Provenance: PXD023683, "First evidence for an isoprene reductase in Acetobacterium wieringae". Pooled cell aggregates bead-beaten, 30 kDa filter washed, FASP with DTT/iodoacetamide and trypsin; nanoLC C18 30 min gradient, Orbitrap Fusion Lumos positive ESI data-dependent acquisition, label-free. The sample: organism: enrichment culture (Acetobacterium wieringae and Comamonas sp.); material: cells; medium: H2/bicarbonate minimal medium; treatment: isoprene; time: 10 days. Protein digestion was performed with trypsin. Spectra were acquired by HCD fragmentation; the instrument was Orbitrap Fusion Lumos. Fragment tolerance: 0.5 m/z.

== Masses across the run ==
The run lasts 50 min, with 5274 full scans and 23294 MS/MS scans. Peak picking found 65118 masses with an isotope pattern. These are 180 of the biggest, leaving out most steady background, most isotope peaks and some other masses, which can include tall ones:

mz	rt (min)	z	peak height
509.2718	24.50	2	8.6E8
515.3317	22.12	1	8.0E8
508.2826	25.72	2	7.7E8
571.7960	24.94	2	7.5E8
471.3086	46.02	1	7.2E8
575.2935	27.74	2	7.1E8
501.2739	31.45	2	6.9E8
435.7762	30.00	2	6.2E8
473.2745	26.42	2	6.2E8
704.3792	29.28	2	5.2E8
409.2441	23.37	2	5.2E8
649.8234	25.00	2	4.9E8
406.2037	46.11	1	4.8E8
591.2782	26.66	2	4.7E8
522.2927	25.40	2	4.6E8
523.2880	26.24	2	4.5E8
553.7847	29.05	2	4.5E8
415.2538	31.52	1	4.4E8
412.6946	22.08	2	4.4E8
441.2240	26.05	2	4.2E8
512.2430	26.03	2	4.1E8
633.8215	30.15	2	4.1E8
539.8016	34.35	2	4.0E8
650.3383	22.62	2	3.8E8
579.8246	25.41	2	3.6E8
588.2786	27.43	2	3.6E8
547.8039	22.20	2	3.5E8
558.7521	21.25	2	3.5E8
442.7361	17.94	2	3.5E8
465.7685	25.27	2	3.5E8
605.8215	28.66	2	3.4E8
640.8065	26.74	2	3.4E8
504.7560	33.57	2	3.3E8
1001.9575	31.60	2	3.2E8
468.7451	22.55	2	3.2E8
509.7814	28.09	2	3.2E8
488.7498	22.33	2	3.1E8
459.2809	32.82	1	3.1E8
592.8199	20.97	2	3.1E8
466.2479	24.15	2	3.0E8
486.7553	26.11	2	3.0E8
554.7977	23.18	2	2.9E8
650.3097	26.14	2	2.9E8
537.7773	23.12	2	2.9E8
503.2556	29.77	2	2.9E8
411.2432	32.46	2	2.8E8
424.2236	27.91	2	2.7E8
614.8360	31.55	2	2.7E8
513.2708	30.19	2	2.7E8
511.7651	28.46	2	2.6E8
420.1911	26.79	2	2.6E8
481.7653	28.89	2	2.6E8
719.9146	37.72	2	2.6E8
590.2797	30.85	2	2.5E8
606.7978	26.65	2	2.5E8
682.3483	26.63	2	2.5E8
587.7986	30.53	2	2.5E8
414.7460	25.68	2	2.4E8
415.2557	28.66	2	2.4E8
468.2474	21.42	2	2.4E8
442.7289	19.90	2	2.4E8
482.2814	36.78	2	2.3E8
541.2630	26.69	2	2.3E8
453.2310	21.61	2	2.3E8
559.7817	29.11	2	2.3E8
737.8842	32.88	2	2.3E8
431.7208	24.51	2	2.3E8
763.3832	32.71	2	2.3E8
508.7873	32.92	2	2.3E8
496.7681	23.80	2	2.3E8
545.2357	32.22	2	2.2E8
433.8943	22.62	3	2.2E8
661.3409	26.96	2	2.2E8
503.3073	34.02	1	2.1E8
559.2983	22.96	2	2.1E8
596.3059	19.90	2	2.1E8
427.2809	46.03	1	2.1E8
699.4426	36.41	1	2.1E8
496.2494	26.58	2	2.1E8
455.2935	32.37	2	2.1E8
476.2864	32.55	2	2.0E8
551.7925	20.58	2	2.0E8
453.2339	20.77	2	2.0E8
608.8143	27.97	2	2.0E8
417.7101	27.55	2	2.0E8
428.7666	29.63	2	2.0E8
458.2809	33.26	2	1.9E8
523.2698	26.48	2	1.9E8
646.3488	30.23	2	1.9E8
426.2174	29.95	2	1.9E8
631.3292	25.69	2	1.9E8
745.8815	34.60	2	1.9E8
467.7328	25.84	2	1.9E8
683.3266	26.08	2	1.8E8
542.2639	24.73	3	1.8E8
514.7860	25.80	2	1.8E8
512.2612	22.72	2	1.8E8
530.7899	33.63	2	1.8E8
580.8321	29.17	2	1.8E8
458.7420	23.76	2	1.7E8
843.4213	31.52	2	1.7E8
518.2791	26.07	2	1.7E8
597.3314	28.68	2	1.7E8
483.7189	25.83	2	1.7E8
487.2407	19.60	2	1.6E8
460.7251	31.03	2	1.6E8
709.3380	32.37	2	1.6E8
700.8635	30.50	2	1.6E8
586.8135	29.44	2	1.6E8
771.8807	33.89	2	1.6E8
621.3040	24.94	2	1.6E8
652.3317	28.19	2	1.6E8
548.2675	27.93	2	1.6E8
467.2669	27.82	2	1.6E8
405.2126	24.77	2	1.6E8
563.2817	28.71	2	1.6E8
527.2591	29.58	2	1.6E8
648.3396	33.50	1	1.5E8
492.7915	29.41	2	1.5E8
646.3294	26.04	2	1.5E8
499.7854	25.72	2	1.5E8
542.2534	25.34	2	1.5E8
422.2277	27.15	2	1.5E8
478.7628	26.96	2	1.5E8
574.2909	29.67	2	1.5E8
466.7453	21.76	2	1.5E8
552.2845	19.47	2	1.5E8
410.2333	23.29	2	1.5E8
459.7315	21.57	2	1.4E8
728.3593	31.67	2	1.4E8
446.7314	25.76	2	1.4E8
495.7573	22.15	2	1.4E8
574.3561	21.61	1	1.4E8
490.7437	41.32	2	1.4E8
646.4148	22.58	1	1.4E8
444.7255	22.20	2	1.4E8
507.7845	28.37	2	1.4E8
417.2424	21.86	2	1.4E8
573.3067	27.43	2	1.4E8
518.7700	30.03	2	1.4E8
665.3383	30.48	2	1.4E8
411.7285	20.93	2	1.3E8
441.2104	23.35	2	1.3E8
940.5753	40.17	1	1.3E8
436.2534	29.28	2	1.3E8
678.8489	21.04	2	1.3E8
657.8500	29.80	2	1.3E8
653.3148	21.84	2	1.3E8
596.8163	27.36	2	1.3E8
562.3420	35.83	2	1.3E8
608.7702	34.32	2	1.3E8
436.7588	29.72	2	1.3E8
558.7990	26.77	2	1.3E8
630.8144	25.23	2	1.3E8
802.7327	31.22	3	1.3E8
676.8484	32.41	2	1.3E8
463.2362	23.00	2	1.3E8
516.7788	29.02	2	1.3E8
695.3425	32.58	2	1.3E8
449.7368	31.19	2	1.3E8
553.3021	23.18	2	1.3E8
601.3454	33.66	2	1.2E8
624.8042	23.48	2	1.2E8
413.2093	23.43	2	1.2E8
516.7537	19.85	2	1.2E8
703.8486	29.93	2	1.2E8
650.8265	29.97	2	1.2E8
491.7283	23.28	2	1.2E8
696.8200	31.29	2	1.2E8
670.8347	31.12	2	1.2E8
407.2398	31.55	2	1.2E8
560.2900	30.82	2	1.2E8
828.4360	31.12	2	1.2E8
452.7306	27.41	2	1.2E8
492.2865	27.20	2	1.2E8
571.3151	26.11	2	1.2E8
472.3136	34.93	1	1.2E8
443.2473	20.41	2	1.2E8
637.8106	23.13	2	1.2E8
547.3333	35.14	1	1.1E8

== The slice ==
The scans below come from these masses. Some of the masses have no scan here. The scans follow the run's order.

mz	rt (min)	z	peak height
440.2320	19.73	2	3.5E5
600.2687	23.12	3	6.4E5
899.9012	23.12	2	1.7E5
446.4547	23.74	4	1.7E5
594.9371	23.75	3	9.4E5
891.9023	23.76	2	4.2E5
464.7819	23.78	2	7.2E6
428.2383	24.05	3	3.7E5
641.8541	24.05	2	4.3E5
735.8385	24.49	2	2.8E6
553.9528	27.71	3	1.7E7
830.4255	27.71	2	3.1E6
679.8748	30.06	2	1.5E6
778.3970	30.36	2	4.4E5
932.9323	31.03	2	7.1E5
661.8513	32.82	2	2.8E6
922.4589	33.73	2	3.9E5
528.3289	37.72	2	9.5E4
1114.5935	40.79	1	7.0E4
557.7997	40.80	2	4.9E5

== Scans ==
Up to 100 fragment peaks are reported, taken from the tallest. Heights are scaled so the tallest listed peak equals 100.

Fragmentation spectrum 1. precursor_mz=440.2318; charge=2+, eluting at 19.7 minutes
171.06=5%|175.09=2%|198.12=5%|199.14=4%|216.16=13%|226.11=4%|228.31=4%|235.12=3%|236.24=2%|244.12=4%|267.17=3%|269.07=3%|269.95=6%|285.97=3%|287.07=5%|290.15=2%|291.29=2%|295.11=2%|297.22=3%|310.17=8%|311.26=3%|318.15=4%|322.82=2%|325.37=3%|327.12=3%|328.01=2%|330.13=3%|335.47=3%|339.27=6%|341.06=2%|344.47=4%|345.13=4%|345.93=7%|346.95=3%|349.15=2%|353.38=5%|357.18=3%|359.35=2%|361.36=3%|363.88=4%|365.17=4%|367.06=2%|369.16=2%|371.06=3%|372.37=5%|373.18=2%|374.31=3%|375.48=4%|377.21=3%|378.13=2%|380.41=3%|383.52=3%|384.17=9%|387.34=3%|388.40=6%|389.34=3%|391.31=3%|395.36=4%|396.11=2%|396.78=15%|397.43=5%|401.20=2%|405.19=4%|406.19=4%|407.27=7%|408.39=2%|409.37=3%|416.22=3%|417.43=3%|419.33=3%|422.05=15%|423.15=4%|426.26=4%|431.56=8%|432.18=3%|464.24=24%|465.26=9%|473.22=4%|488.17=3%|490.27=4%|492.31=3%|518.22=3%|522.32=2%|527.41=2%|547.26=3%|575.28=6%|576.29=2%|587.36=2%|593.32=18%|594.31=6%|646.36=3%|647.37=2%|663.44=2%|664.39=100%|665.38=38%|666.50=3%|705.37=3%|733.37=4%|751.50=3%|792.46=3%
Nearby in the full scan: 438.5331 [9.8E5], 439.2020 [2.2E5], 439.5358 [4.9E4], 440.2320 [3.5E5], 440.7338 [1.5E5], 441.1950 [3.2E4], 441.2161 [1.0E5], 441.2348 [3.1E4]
Potential peptides:
1. SKAEGPYK (high, 99%)
What each peak is:
| m/z | ion |
|---|---|
| 198.12 | b2-H2O |
| 216.16 | b2 |
| 310.17 | y2 |
| 396.78 | y7(2+) |
| 407.27 | y3 |
| 408.39 | y3 13C |
| 416.22 | b4 |
| 431.56 | p-H2O(2+) |
| 464.24 | y4 |
| 465.26 | y4 13C |
| 473.22 | b5 |
| 575.28 | y5-H2O |
| 593.32 | y5 |
| 594.31 | y5 13C |
| 646.36 | y6-H2O |
| 664.39 | y6 |
| 665.38 | y6 13C |
| 733.37 | b7 |
| 792.46 | y7 |

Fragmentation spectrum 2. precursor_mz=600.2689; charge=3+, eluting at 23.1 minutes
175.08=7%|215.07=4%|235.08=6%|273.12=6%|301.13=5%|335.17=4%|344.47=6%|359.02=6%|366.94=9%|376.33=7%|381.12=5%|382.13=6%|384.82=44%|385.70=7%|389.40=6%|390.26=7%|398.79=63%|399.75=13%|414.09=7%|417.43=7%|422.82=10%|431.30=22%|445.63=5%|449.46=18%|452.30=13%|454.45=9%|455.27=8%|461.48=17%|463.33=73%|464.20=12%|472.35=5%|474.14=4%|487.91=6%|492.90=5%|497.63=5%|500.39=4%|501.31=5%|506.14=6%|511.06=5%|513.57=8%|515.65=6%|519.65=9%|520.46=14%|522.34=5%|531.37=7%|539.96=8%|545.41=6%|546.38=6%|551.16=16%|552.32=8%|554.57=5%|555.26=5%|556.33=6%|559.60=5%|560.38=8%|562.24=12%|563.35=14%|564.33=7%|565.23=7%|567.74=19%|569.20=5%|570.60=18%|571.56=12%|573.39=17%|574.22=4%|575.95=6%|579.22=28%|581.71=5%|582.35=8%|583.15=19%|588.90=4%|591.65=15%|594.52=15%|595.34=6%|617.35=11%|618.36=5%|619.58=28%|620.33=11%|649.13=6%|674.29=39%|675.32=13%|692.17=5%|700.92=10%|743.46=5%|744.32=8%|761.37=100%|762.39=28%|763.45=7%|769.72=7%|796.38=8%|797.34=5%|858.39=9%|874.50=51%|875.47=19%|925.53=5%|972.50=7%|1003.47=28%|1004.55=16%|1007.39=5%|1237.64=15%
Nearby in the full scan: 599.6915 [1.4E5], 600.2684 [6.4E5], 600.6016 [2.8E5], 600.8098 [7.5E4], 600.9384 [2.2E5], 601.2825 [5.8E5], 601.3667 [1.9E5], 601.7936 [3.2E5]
Potential peptides:
1. M[Oxidation]NHYPHELSGGEQQR (high, 99%)
What each peak is:
| m/z | ion |
|---|---|
| 175.08 | y1 |
| 382.13 | b3-NH3 |
| 398.79 | b6(2+) |
| 431.30 | y3 |
| 463.33 | b7(2+) |
| 513.57 | y13(3+) |
| 519.65 | b8(2+) |
| 560.38 | y4 |
| 562.24 | b4 |
| 563.35 | b9(2+) |
| 570.60 | y10(2+) |
| 591.65 | b10(2+) |
| 594.52 | p-H2O(3+) |
| 617.35 | y5 |
| 618.36 | y5 13C |
| 619.58 | y11(2+) |
| 674.29 | y6 |
| 675.32 | y6 13C |
| 700.92 | y12(2+) |
| 761.37 | y7 |
| 762.39 | y7 13C |
| 796.38 | b6 |
| 797.34 | b6 13C |
| 874.50 | y8 |
| 875.47 | y8 13C |
| 925.53 | b7 |
| 1003.47 | y9 |
| 1004.55 | y9 13C |
| 1237.64 | y11 |

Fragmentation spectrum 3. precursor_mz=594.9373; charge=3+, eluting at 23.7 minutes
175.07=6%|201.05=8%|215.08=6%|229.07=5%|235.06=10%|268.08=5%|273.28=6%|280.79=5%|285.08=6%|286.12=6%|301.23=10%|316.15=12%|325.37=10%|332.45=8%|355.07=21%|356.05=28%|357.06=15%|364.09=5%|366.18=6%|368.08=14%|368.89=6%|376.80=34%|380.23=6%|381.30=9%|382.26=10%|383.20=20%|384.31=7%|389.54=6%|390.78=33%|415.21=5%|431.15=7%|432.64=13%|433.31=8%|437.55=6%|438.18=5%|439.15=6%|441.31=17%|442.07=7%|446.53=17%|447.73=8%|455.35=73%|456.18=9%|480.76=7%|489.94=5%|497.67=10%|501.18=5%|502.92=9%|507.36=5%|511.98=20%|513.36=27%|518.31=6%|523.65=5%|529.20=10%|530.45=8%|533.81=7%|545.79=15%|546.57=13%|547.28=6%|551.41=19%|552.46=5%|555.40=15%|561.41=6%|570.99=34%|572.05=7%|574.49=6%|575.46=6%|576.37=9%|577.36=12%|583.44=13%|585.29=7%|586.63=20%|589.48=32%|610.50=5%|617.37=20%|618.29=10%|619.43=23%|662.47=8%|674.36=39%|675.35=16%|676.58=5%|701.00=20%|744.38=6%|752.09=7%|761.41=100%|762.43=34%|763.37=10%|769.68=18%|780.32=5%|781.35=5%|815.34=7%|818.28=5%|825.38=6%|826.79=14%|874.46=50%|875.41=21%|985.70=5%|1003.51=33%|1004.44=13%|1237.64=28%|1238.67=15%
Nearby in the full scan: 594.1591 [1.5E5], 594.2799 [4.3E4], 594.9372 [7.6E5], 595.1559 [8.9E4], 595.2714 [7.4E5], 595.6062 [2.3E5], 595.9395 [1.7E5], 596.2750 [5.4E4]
Compared with scan 2, this peptide measures about 15.99 Da lighter. Recurring here: scan 2's y7, y8, y9, y10(2+), y11, y11(2+), y12(2+) and y13(3+). Moved by the same mass, divided by the ion's charge: scan 2's b6 to 780.32, b6(2+) to 390.78, b7(2+) to 455.35, b8(2+) to 511.98, b9(2+) to 555.40.
Potential peptides:
1. MNHYPHELSGGEQQR (high, 99%)
What each peak is:
| m/z | ion |
|---|---|
| 175.07 | y1 |
| 229.07 | b2-NH3 |
| 280.79 | y4(2+) |
| 366.18 | b3-NH3 |
| 381.30 | y7(2+) |
| 383.20 | b3 |
| 384.31 | b3 13C |
| 390.78 | b6(2+) |
| 455.35 | b7(2+) |
| 511.98 | b8(2+) |
| 513.36 | y13(3+) |
| 518.31 | a4 |
| 529.20 | b4-NH3 |
| 551.41 | y14(3+) |
| 555.40 | b9(2+) |
| 570.99 | y10(2+) |
| 617.37 | y5 |
| 618.29 | y5 13C |
| 619.43 | y11(2+) |
| 674.36 | y6 |
| 675.35 | y6 13C |
| 701.00 | y12(2+) |
| 744.38 | y7-NH3 |
| 761.41 | y7 |
| 762.43 | y7 13C |
| 769.68 | y13(2+) |
| 780.32 | b6 |
| 826.79 | y14(2+) |
| 874.46 | y8 |
| 875.41 | y8 13C |
| 1003.51 | y9 |
| 1004.44 | y9 13C |
| 1237.64 | y11 |
| 1238.67 | y11 13C |

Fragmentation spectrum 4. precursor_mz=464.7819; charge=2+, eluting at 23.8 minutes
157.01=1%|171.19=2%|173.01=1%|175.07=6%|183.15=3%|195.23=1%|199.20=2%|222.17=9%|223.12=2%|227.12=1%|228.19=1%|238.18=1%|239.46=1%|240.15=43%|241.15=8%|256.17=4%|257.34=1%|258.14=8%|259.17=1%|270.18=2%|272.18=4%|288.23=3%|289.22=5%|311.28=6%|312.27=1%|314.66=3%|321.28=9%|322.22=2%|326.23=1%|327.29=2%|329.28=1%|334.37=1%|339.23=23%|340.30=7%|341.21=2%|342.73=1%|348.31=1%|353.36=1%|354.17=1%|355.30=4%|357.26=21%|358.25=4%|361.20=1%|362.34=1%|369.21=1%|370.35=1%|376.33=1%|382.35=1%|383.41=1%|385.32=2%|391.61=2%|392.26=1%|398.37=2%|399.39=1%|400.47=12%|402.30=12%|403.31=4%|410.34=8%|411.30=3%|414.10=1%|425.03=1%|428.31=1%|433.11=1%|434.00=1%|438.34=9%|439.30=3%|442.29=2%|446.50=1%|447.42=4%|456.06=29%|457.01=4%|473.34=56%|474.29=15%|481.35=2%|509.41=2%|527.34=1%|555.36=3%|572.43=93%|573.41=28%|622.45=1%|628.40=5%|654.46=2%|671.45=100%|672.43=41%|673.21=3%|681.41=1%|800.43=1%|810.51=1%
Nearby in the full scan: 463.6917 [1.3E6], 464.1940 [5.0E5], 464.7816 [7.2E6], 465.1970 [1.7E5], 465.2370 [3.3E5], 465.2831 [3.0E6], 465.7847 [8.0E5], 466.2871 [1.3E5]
Potential peptides:
1. EKVVAINR (high, 99%)
What each peak is:
| m/z | ion |
|---|---|
| 175.07 | y1 |
| 240.15 | b2-H2O |
| 258.14 | b2 |
| 272.18 | y2-NH3 |
| 289.22 | y2 |
| 339.23 | b3-H2O |
| 357.26 | b3 |
| 358.25 | b3 13C |
| 385.32 | y3-NH3 |
| 400.47 | y7(2+) |
| 402.30 | y3 |
| 403.31 | y3 13C |
| 438.34 | b4-H2O |
| 456.06 | p-H2O(2+) |
| 473.34 | y4 |
| 474.29 | y4 13C |
| 555.36 | y5-NH3 |
| 572.43 | y5 |
| 573.41 | y5 13C |
| 654.46 | y6-NH3 |
| 671.45 | y6 |
| 672.43 | y6 13C |

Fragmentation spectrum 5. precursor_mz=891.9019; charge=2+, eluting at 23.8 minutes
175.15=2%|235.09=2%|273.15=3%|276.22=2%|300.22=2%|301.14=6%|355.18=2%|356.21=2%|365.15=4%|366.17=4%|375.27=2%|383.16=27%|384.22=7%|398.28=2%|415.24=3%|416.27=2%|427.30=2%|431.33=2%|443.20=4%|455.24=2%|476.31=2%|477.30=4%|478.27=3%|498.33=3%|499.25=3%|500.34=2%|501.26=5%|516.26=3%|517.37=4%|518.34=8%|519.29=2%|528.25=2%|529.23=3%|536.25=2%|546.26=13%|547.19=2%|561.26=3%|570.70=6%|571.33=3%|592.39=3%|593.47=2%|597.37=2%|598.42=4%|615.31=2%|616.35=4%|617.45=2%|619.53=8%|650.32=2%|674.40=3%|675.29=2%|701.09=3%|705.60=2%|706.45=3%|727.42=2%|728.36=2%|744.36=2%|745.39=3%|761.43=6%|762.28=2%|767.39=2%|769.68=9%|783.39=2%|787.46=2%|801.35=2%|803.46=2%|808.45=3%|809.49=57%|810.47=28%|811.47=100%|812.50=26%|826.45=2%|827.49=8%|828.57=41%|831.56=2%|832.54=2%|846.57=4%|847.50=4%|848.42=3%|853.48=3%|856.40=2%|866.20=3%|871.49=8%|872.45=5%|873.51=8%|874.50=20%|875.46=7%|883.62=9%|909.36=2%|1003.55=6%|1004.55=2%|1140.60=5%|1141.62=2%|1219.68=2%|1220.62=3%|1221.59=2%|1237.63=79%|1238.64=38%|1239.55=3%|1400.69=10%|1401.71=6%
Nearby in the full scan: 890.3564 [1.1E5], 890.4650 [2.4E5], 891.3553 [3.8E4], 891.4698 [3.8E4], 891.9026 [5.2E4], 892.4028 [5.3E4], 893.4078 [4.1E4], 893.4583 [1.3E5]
The same neutral mass as scan 3, in a different charge state and at about the same time. Shared peaks include that scan's y1, y6, y7, y8, y9, y11, y13(2+) and y14(2+).
Potential peptides:
1. MNHYPHELSGGEQQR (high, 99%)
What each peak is:
| m/z | ion |
|---|---|
| 175.15 | y1 |
| 355.18 | a3 |
| 365.15 | b3-H2O |
| 366.17 | b3-NH3 |
| 383.16 | b3 |
| 384.22 | b3 13C |
| 431.33 | y3 |
| 518.34 | a4 |
| 528.25 | b4-H2O |
| 529.23 | b4-NH3 |
| 546.26 | b4 |
| 547.19 | b4 13C |
| 615.31 | a5 |
| 674.40 | y6 |
| 761.43 | y7 |
| 769.68 | y13(2+) |
| 826.45 | y14(2+) |
| 874.50 | y8 |
| 875.46 | y8 13C |
| 909.36 | b7 |
| 1003.55 | y9 |
| 1140.60 | y10 |
| 1141.62 | y10 13C |
| 1219.68 | y11-H2O |
| 1220.62 | y11-NH3 |
| 1221.59 | y11-NH3 13C |
| 1237.63 | y11 |
| 1238.64 | y11 13C |
| 1400.69 | y12 |
| 1401.71 | y12 13C |

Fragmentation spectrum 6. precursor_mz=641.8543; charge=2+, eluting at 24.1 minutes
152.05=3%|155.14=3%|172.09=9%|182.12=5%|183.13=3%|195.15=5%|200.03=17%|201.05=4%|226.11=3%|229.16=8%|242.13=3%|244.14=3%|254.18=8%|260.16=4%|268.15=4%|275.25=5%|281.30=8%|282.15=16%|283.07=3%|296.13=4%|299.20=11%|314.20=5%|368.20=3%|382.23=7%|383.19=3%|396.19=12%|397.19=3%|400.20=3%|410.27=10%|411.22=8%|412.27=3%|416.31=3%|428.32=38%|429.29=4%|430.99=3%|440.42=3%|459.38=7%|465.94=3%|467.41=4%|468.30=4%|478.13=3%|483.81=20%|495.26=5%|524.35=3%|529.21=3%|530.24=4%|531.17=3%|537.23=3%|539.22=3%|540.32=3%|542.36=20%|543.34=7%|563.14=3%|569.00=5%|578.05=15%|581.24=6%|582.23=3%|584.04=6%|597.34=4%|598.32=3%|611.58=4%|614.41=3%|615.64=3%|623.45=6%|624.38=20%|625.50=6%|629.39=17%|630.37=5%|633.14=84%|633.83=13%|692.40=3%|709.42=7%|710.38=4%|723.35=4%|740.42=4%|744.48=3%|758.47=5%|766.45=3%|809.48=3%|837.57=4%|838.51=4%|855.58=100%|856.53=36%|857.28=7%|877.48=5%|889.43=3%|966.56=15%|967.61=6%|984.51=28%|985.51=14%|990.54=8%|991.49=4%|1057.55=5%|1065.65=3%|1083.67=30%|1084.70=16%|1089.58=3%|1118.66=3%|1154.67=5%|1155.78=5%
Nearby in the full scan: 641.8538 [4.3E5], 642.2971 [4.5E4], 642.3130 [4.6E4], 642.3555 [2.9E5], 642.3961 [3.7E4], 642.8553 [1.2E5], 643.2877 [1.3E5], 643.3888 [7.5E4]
Potential peptides:
1. QAVEPESPGLKK (high, 99%)
What each peak is:
| m/z | ion |
|---|---|
| 172.09 | a2 |
| 182.12 | b2-H2O |
| 200.03 | b2 |
| 275.25 | y2 |
| 282.15 | b3-NH3 |
| 299.20 | b3 |
| 400.20 | a4 |
| 410.27 | b4-H2O |
| 428.32 | b4 or y8(2+) |
| 483.81 | y9-H2O(2+) |
| 524.35 | y5-H2O |
| 542.36 | y5 |
| 543.34 | y5 13C |
| 578.05 | y11(2+) |
| 629.39 | y6 |
| 630.37 | y6 13C |
| 633.14 | p-H2O(2+) |
| 633.83 | p-NH3(2+) |
| 723.35 | b7-H2O |
| 740.42 | y7-H2O |
| 758.47 | y7 |
| 837.57 | y8-H2O |
| 855.58 | y8 |
| 856.53 | y8 13C |
| 877.48 | b9-H2O |
| 966.56 | y9-H2O |
| 984.51 | y9 |
| 985.51 | y9 13C |
| 990.54 | b10-H2O |
| 1065.65 | y10-H2O |
| 1083.67 | y10 |
| 1084.70 | y10 13C |
| 1118.66 | b11-H2O |
| 1154.67 | y11 |

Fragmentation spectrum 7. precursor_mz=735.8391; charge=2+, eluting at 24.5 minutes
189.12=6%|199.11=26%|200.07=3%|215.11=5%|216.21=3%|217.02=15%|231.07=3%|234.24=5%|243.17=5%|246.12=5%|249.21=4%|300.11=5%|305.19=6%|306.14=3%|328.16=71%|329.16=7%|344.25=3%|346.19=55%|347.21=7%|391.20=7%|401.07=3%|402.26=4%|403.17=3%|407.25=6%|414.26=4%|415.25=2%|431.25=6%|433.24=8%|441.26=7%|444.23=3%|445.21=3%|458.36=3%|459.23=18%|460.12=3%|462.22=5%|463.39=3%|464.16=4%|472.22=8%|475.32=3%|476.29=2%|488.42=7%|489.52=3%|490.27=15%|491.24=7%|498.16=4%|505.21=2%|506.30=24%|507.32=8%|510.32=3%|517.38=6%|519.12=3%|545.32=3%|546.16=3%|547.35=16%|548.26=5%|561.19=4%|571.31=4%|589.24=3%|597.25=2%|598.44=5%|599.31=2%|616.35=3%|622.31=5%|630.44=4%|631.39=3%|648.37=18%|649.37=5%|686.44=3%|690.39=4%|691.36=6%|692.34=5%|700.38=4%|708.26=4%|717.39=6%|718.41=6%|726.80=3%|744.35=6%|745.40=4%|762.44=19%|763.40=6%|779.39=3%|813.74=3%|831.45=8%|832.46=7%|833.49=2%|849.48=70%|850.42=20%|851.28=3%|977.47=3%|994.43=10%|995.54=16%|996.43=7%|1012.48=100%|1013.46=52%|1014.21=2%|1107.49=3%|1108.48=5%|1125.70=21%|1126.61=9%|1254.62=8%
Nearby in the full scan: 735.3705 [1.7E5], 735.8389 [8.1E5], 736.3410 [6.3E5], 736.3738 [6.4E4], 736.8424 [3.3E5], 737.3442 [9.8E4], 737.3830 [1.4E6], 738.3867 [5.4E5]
Potential peptides:
1. DTEIYSNTGGQASK (high, 99%)
What each peak is:
| m/z | ion |
|---|---|
| 189.12 | a2 |
| 199.11 | b2-H2O |
| 217.02 | b2 |
| 234.24 | y2 |
| 305.19 | y3 |
| 328.16 | b3-H2O |
| 346.19 | b3 |
| 431.25 | a4 |
| 433.24 | y4 |
| 441.26 | b4-H2O |
| 459.23 | b4 |
| 460.12 | b4 13C |
| 472.22 | y5-H2O |
| 490.27 | y5 |
| 547.35 | y6 |
| 548.26 | y6 13C |
| 622.31 | b5 |
| 630.44 | y7-H2O |
| 648.37 | y7 |
| 649.37 | y7 13C |
| 691.36 | b6-H2O |
| 744.35 | y8-H2O |
| 762.44 | y8 |
| 763.40 | y8 13C |
| 831.45 | y9-H2O |
| 849.48 | y9 |
| 850.42 | y9 13C |
| 994.43 | y10-H2O |
| 995.54 | y10-NH3 |
| 996.43 | y10-NH3 13C |
| 1012.48 | y10 |
| 1013.46 | y10 13C |
| 1125.70 | y11 |
| 1126.61 | y11 13C |
| 1254.62 | y12 |

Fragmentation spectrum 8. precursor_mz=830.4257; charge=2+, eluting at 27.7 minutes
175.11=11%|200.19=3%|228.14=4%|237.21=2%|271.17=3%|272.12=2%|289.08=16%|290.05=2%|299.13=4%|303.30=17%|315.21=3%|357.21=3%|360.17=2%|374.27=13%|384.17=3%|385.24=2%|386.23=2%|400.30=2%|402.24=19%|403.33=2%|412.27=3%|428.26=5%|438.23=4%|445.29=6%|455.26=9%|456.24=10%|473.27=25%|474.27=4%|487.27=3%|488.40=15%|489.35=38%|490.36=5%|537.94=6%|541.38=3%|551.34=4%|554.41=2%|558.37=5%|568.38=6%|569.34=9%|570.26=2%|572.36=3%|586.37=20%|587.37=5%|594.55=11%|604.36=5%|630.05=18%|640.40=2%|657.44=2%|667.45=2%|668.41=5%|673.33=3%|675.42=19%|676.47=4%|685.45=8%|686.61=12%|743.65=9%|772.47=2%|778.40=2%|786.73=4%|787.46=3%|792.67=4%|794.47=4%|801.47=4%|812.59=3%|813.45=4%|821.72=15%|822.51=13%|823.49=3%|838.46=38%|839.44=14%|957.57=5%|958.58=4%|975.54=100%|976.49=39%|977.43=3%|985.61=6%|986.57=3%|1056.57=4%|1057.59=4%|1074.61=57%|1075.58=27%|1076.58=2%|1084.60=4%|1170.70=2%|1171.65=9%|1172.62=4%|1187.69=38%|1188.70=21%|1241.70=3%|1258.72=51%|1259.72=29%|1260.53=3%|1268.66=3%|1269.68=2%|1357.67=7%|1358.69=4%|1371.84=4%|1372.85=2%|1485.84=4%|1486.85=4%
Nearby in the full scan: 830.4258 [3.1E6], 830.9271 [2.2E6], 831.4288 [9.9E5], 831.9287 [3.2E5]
Potential peptides:
1. SSNIALVHYADGEKR (high, 99%)
What each peak is:
| m/z | ion |
|---|---|
| 175.11 | b2 or y1 |
| 271.17 | b3-H2O |
| 289.08 | b3 |
| 303.30 | y2 |
| 374.27 | a4 |
| 384.17 | b4-H2O |
| 385.24 | b4-NH3 |
| 402.24 | b4 |
| 403.33 | b4 13C |
| 445.29 | a5 |
| 455.26 | b5-H2O |
| 456.24 | b5-NH3 |
| 473.27 | b5 |
| 474.27 | b5 13C |
| 488.40 | y8(2+) |
| 489.35 | y4 |
| 490.36 | y4 13C |
| 537.94 | y9(2+) |
| 558.37 | a6 |
| 568.38 | b6-H2O |
| 569.34 | b6-NH3 |
| 570.26 | b6-NH3 13C |
| 586.37 | b6 |
| 594.55 | y10(2+) |
| 604.36 | y5 |
| 630.05 | y11(2+) |
| 667.45 | b7-H2O |
| 668.41 | b7-NH3 |
| 675.42 | y6 |
| 676.47 | y6 13C |
| 685.45 | b7 |
| 686.61 | y12(2+) |
| 743.65 | y13(2+) or b14(2+) |
| 794.47 | a8 |
| 821.72 | p-H2O(2+) |
| 838.46 | y7 |
| 839.44 | y7 13C |
| 975.54 | y8 |
| 976.49 | y8 13C |
| 985.61 | b9 |
| 986.57 | b9 13C |
| 1074.61 | y9 |
| 1075.58 | y9 13C |
| 1170.70 | y10-NH3 |
| 1171.65 | b11 |
| 1172.62 | b11 13C |
| 1187.69 | y10 |
| 1188.70 | y10 13C |
| 1241.70 | y11-NH3 |
| 1258.72 | y11 |
| 1259.72 | y11 13C |
| 1357.67 | b13 |
| 1358.69 | b13 13C |
| 1371.84 | y12 |
| 1372.85 | y12 13C |

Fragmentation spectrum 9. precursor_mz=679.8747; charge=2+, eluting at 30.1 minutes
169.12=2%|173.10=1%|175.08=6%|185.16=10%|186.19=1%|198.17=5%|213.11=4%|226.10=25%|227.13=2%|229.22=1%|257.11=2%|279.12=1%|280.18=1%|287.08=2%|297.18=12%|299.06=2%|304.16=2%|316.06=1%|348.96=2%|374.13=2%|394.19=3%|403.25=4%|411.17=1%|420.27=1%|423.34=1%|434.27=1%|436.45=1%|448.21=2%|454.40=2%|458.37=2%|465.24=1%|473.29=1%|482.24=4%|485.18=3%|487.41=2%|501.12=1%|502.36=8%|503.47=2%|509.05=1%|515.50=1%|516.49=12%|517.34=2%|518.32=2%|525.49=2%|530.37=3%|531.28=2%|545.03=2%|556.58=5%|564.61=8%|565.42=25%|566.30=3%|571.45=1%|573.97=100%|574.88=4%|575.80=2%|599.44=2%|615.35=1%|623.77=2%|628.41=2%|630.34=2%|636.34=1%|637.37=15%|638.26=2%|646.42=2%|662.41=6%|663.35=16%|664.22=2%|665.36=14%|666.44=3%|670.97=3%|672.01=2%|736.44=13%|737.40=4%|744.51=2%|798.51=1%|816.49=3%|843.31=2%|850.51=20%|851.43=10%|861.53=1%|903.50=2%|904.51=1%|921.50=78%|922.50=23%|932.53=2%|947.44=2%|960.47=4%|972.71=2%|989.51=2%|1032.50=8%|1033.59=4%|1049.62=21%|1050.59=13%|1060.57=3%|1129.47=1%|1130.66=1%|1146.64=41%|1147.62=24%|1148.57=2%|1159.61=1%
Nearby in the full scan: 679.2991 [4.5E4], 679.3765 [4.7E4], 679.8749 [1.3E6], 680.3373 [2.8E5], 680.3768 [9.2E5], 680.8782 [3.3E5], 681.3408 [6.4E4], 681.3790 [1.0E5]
Potential peptides:
1. IVPQANAYVVER (high, 99%)
What each peak is:
| m/z | ion |
|---|---|
| 175.08 | y1 |
| 185.16 | a2 |
| 213.11 | b2 |
| 304.16 | y2 |
| 403.25 | y3 |
| 502.36 | y4 |
| 503.47 | y4 13C |
| 516.49 | y9-H2O(2+) |
| 525.49 | y9(2+) |
| 573.97 | y10(2+) |
| 665.36 | y5 |
| 670.97 | p-H2O(2+) |
| 736.44 | y6 |
| 737.40 | y6 13C |
| 850.51 | y7 |
| 851.43 | y7 13C |
| 921.50 | y8 |
| 922.50 | y8 13C |
| 1032.50 | y9-NH3 |
| 1033.59 | y9-NH3 13C |
| 1049.62 | y9 |
| 1050.59 | y9 13C |
| 1146.64 | y10 |
| 1147.62 | y10 13C |

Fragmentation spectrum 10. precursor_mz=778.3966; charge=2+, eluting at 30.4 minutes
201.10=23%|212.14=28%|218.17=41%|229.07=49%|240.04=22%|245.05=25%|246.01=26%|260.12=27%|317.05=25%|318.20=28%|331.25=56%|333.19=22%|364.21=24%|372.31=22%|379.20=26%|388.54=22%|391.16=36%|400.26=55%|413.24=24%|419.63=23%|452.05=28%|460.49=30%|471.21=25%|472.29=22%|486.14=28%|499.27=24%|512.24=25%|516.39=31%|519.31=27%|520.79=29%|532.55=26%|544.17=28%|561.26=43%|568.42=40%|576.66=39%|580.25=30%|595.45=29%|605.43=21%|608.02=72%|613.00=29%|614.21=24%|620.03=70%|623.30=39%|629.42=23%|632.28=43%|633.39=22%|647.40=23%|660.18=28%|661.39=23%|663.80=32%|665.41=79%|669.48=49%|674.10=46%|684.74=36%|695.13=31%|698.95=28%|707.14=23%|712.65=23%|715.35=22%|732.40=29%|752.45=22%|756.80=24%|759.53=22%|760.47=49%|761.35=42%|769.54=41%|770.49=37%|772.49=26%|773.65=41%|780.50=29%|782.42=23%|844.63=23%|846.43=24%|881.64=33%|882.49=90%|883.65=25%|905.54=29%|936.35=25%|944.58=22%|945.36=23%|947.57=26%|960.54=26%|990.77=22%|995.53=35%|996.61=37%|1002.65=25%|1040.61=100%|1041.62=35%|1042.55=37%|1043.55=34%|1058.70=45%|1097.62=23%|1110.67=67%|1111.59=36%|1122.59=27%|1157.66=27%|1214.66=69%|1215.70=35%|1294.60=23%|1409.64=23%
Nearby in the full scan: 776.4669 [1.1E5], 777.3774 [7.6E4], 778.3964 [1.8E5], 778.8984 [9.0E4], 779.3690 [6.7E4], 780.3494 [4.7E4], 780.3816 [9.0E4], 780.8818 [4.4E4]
Potential peptides:
1. STEKDISTAYEALK (high, 99%)
What each peak is:
| m/z | ion |
|---|---|
| 260.12 | y2 |
| 318.20 | b3 |
| 331.25 | y3 |
| 544.17 | b5-NH3 |
| 561.26 | b5 |
| 620.03 | y11(2+) |
| 623.30 | y5 |
| 769.54 | p-H2O(2+) |
| 882.49 | y8 |
| 883.65 | y8 13C |
| 995.53 | y9 |
| 1110.67 | y10 |
| 1111.59 | y10 13C |
| 1409.64 | b13 |

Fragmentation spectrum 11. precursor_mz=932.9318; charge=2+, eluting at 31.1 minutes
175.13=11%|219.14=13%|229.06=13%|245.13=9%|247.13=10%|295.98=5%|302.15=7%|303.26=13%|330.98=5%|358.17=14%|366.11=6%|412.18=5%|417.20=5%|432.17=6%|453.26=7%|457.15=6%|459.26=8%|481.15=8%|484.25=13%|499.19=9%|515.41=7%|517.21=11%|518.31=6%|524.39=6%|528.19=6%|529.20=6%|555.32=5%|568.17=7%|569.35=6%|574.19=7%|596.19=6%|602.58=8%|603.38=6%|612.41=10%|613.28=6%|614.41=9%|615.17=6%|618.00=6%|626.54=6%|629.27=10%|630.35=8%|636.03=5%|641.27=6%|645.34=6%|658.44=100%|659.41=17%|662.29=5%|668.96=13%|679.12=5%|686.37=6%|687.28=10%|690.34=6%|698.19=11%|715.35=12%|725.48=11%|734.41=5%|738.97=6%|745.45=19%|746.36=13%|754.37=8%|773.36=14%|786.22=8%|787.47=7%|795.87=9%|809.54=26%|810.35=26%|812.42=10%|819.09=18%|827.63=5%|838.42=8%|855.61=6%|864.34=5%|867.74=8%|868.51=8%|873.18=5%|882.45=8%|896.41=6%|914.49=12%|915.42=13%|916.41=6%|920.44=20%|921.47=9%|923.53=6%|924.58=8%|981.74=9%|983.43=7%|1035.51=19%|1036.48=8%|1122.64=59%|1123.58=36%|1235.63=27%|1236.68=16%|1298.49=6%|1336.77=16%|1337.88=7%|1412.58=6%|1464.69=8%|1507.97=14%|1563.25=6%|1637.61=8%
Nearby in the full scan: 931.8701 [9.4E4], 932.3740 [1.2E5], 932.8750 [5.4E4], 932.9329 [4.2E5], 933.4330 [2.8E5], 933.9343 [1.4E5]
Potential peptides:
1. IDEGNTLSDFDPEEKR (high, 99%)
What each peak is:
| m/z | ion |
|---|---|
| 175.13 | y1 |
| 229.06 | b2 |
| 303.26 | y2 |
| 358.17 | b3 |
| 432.17 | y3 |
| 612.41 | b6-H2O |
| 641.27 | y5-NH3 |
| 658.44 | y5 |
| 659.41 | y5 13C |
| 668.96 | y11(2+) |
| 715.35 | a7 |
| 725.48 | b7-H2O |
| 754.37 | y13(2+) |
| 773.36 | y6 |
| 812.42 | b8-H2O |
| 819.09 | y14(2+) |
| 920.44 | y7 |
| 921.47 | y7 13C |
| 1035.51 | y8 |
| 1036.48 | y8 13C |
| 1122.64 | y9 |
| 1123.58 | y9 13C |
| 1235.63 | y10 |
| 1236.68 | y10 13C |
| 1336.77 | y11 |
| 1337.88 | y11 13C |
| 1507.97 | y13 |

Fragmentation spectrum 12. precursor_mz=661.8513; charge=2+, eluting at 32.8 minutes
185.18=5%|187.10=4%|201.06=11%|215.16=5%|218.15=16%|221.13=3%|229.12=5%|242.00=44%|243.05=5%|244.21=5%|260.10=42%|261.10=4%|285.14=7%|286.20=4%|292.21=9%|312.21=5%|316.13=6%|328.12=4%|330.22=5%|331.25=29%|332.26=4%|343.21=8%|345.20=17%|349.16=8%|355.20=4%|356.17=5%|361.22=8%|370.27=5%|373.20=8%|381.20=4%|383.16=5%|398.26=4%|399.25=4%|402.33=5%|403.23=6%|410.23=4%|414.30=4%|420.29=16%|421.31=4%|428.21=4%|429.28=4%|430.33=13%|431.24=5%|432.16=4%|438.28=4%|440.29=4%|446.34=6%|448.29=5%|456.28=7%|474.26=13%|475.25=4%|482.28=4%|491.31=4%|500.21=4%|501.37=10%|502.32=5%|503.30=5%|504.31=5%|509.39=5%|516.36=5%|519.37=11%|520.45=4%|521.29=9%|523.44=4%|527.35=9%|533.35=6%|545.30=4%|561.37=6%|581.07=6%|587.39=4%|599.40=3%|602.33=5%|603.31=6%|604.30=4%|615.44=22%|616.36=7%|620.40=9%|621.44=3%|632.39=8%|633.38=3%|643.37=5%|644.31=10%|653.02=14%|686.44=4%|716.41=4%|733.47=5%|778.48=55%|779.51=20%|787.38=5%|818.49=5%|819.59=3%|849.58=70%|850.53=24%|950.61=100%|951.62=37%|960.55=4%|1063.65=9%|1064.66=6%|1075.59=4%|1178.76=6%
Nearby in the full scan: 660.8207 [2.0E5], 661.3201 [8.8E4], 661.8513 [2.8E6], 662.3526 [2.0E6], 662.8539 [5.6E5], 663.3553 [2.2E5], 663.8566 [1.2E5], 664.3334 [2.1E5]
Potential peptides:
1. GSDLTAYNAVLAK (high, 99%)
What each peak is:
| m/z | ion |
|---|---|
| 201.06 | y2-NH3 |
| 218.15 | y2 |
| 242.00 | b3-H2O |
| 260.10 | b3 |
| 331.25 | y3 |
| 345.20 | a4 |
| 355.20 | b4-H2O |
| 373.20 | b4 |
| 430.33 | y4 |
| 431.24 | y4 13C |
| 446.34 | a5 |
| 456.28 | b5-H2O |
| 474.26 | b5 |
| 475.25 | b5 13C |
| 501.37 | y5 |
| 527.35 | b6-H2O |
| 545.30 | b6 |
| 615.44 | y6 |
| 616.36 | y6 13C |
| 653.02 | p-H2O(2+) |
| 778.48 | y7 |
| 779.51 | y7 13C |
| 849.58 | y8 |
| 850.53 | y8 13C |
| 950.61 | y9 |
| 951.62 | y9 13C |
| 1063.65 | y10 |
| 1064.66 | y10 13C |
| 1178.76 | y11 |

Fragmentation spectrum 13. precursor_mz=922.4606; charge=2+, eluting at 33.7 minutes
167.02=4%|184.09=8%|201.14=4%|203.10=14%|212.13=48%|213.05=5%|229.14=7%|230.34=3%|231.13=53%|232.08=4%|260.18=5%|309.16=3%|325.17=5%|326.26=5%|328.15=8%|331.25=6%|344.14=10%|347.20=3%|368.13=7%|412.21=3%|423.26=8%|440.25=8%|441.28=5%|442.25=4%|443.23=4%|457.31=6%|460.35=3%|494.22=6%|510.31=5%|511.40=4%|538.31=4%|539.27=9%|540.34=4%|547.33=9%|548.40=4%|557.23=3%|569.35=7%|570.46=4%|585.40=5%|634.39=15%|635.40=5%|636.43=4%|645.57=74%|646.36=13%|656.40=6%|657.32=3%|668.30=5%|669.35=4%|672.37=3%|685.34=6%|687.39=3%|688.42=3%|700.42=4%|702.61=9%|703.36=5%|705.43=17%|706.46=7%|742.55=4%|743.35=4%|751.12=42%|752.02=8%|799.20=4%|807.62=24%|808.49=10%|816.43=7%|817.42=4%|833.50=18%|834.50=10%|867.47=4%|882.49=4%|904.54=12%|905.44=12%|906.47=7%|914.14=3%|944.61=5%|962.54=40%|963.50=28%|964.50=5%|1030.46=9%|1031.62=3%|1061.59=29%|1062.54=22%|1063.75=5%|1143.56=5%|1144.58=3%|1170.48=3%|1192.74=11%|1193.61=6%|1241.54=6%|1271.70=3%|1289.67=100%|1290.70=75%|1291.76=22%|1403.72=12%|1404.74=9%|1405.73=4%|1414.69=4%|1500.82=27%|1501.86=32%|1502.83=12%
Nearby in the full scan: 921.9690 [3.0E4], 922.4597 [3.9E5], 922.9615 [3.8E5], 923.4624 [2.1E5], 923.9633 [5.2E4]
Potential peptides:
1. TELPNPMVEQASSEAIK (high, 99%)
What each peak is:
| m/z | ion |
|---|---|
| 203.10 | a2 |
| 231.13 | b2 |
| 260.18 | y2 |
| 331.25 | y3 |
| 344.14 | b3 |
| 423.26 | b4-H2O |
| 441.28 | b4 |
| 460.35 | y4 |
| 538.31 | b5-NH3 |
| 547.33 | y5 |
| 548.40 | y5 13C |
| 634.39 | y6 or b6-H2O |
| 645.57 | y12(2+) |
| 687.39 | y7-H2O |
| 702.61 | y13(2+) |
| 705.43 | y7 |
| 706.46 | y7 13C |
| 751.12 | y14(2+) |
| 807.62 | y15(2+) |
| 816.43 | y8-NH3 |
| 817.42 | y8-NH3 13C |
| 833.50 | y8 |
| 834.50 | y8 13C |
| 882.49 | b8 |
| 944.61 | y9-H2O |
| 962.54 | y9 |
| 963.50 | y9 13C |
| 1061.59 | y10 |
| 1062.54 | y10 13C |
| 1192.74 | y11 or b11-H2O |
| 1271.70 | y12-H2O |
| 1289.67 | y12 |
| 1290.70 | y12 13C |
| 1403.72 | y13 |
| 1404.74 | y13 13C |
| 1500.82 | y14 |

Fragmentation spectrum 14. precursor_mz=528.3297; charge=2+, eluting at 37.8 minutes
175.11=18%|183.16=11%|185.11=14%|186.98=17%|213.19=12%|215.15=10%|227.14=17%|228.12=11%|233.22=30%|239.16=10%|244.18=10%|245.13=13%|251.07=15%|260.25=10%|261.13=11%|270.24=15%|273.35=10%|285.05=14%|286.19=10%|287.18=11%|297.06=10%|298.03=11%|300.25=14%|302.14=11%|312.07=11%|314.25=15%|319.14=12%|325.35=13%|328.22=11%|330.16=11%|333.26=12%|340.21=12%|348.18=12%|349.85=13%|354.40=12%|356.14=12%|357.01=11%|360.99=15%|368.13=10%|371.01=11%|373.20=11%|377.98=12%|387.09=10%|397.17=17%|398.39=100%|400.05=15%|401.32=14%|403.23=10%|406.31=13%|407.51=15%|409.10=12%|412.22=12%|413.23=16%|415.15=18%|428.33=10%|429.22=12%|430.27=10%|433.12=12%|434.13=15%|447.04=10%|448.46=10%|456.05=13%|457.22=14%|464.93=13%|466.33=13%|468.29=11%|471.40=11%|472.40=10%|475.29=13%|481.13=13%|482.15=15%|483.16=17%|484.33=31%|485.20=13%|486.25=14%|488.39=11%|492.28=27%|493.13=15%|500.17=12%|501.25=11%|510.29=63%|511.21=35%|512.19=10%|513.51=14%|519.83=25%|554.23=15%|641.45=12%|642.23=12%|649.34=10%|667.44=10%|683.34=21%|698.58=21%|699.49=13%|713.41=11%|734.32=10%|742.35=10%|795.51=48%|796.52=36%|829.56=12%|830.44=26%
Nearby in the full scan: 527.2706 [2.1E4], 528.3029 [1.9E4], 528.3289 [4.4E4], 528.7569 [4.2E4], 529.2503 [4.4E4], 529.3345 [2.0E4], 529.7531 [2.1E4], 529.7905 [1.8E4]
Potential peptides: no reliable match

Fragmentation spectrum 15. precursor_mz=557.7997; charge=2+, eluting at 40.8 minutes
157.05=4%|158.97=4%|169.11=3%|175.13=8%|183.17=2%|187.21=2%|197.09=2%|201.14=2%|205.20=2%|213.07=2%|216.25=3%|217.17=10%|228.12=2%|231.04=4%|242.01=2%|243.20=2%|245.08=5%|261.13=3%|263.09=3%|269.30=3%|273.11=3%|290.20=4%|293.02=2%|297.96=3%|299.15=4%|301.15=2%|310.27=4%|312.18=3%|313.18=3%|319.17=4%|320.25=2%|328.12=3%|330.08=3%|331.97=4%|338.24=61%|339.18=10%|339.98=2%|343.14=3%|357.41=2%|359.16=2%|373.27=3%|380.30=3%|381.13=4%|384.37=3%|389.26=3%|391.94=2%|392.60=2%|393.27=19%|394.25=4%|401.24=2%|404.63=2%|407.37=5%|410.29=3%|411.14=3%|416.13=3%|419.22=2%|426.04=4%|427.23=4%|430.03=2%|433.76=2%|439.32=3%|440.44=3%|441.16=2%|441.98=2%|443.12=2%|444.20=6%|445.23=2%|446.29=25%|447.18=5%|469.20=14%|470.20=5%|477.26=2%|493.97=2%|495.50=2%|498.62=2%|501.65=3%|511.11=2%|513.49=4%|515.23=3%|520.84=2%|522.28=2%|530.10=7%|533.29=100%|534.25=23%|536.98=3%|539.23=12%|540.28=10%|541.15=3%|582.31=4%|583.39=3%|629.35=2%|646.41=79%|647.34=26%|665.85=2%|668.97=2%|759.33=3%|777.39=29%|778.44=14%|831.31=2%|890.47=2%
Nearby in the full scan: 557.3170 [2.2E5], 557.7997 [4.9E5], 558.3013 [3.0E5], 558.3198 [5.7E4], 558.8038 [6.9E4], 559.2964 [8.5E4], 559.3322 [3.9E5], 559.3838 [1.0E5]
Potential peptides:
1. [Gln->pyro-Glu]-QILMISGVDR (high, 99%)
What each peak is:
| m/z | ion |
|---|---|
| 175.13 | y1 |
| 273.11 | y2-NH3 |
| 290.20 | y2 |
| 310.27 | a3 |
| 338.24 | b3 |
| 389.26 | y3 |
| 446.29 | y4 |
| 447.18 | y4 13C |
| 469.20 | b4 |
| 470.20 | b4 13C |
| 515.23 | y5-H2O |
| 533.29 | y5 |
| 534.25 | y5 13C |
| 582.31 | b5 |
| 629.35 | y6-NH3 |
| 646.41 | y6 |
| 647.34 | y6 13C |
| 777.39 | y7 |
| 778.44 | y7 13C |
| 890.47 | y8 |

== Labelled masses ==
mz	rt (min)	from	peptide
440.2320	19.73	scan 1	SKAEGPYK
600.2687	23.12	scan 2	M[Oxidation]NHYPHELSGGEQQR
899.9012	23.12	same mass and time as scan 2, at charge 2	M[Oxidation]NHYPHELSGGEQQR
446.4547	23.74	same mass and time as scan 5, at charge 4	MNHYPHELSGGEQQR
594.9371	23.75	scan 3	MNHYPHELSGGEQQR
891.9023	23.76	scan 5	MNHYPHELSGGEQQR
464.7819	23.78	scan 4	EKVVAINR
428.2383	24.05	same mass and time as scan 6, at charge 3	QAVEPESPGLKK
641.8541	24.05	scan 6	QAVEPESPGLKK
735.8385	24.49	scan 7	DTEIYSNTGGQASK
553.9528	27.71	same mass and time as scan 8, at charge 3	SSNIALVHYADGEKR
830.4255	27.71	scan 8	SSNIALVHYADGEKR
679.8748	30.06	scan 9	IVPQANAYVVER
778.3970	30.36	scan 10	STEKDISTAYEALK
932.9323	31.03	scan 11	IDEGNTLSDFDPEEKR
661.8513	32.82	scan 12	GSDLTAYNAVLAK
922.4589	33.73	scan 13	TELPNPMVEQASSEAIK
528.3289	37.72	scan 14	no label
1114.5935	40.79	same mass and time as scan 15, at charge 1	[Gln->pyro-Glu]-QILMISGVDR
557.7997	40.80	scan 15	[Gln->pyro-Glu]-QILMISGVDR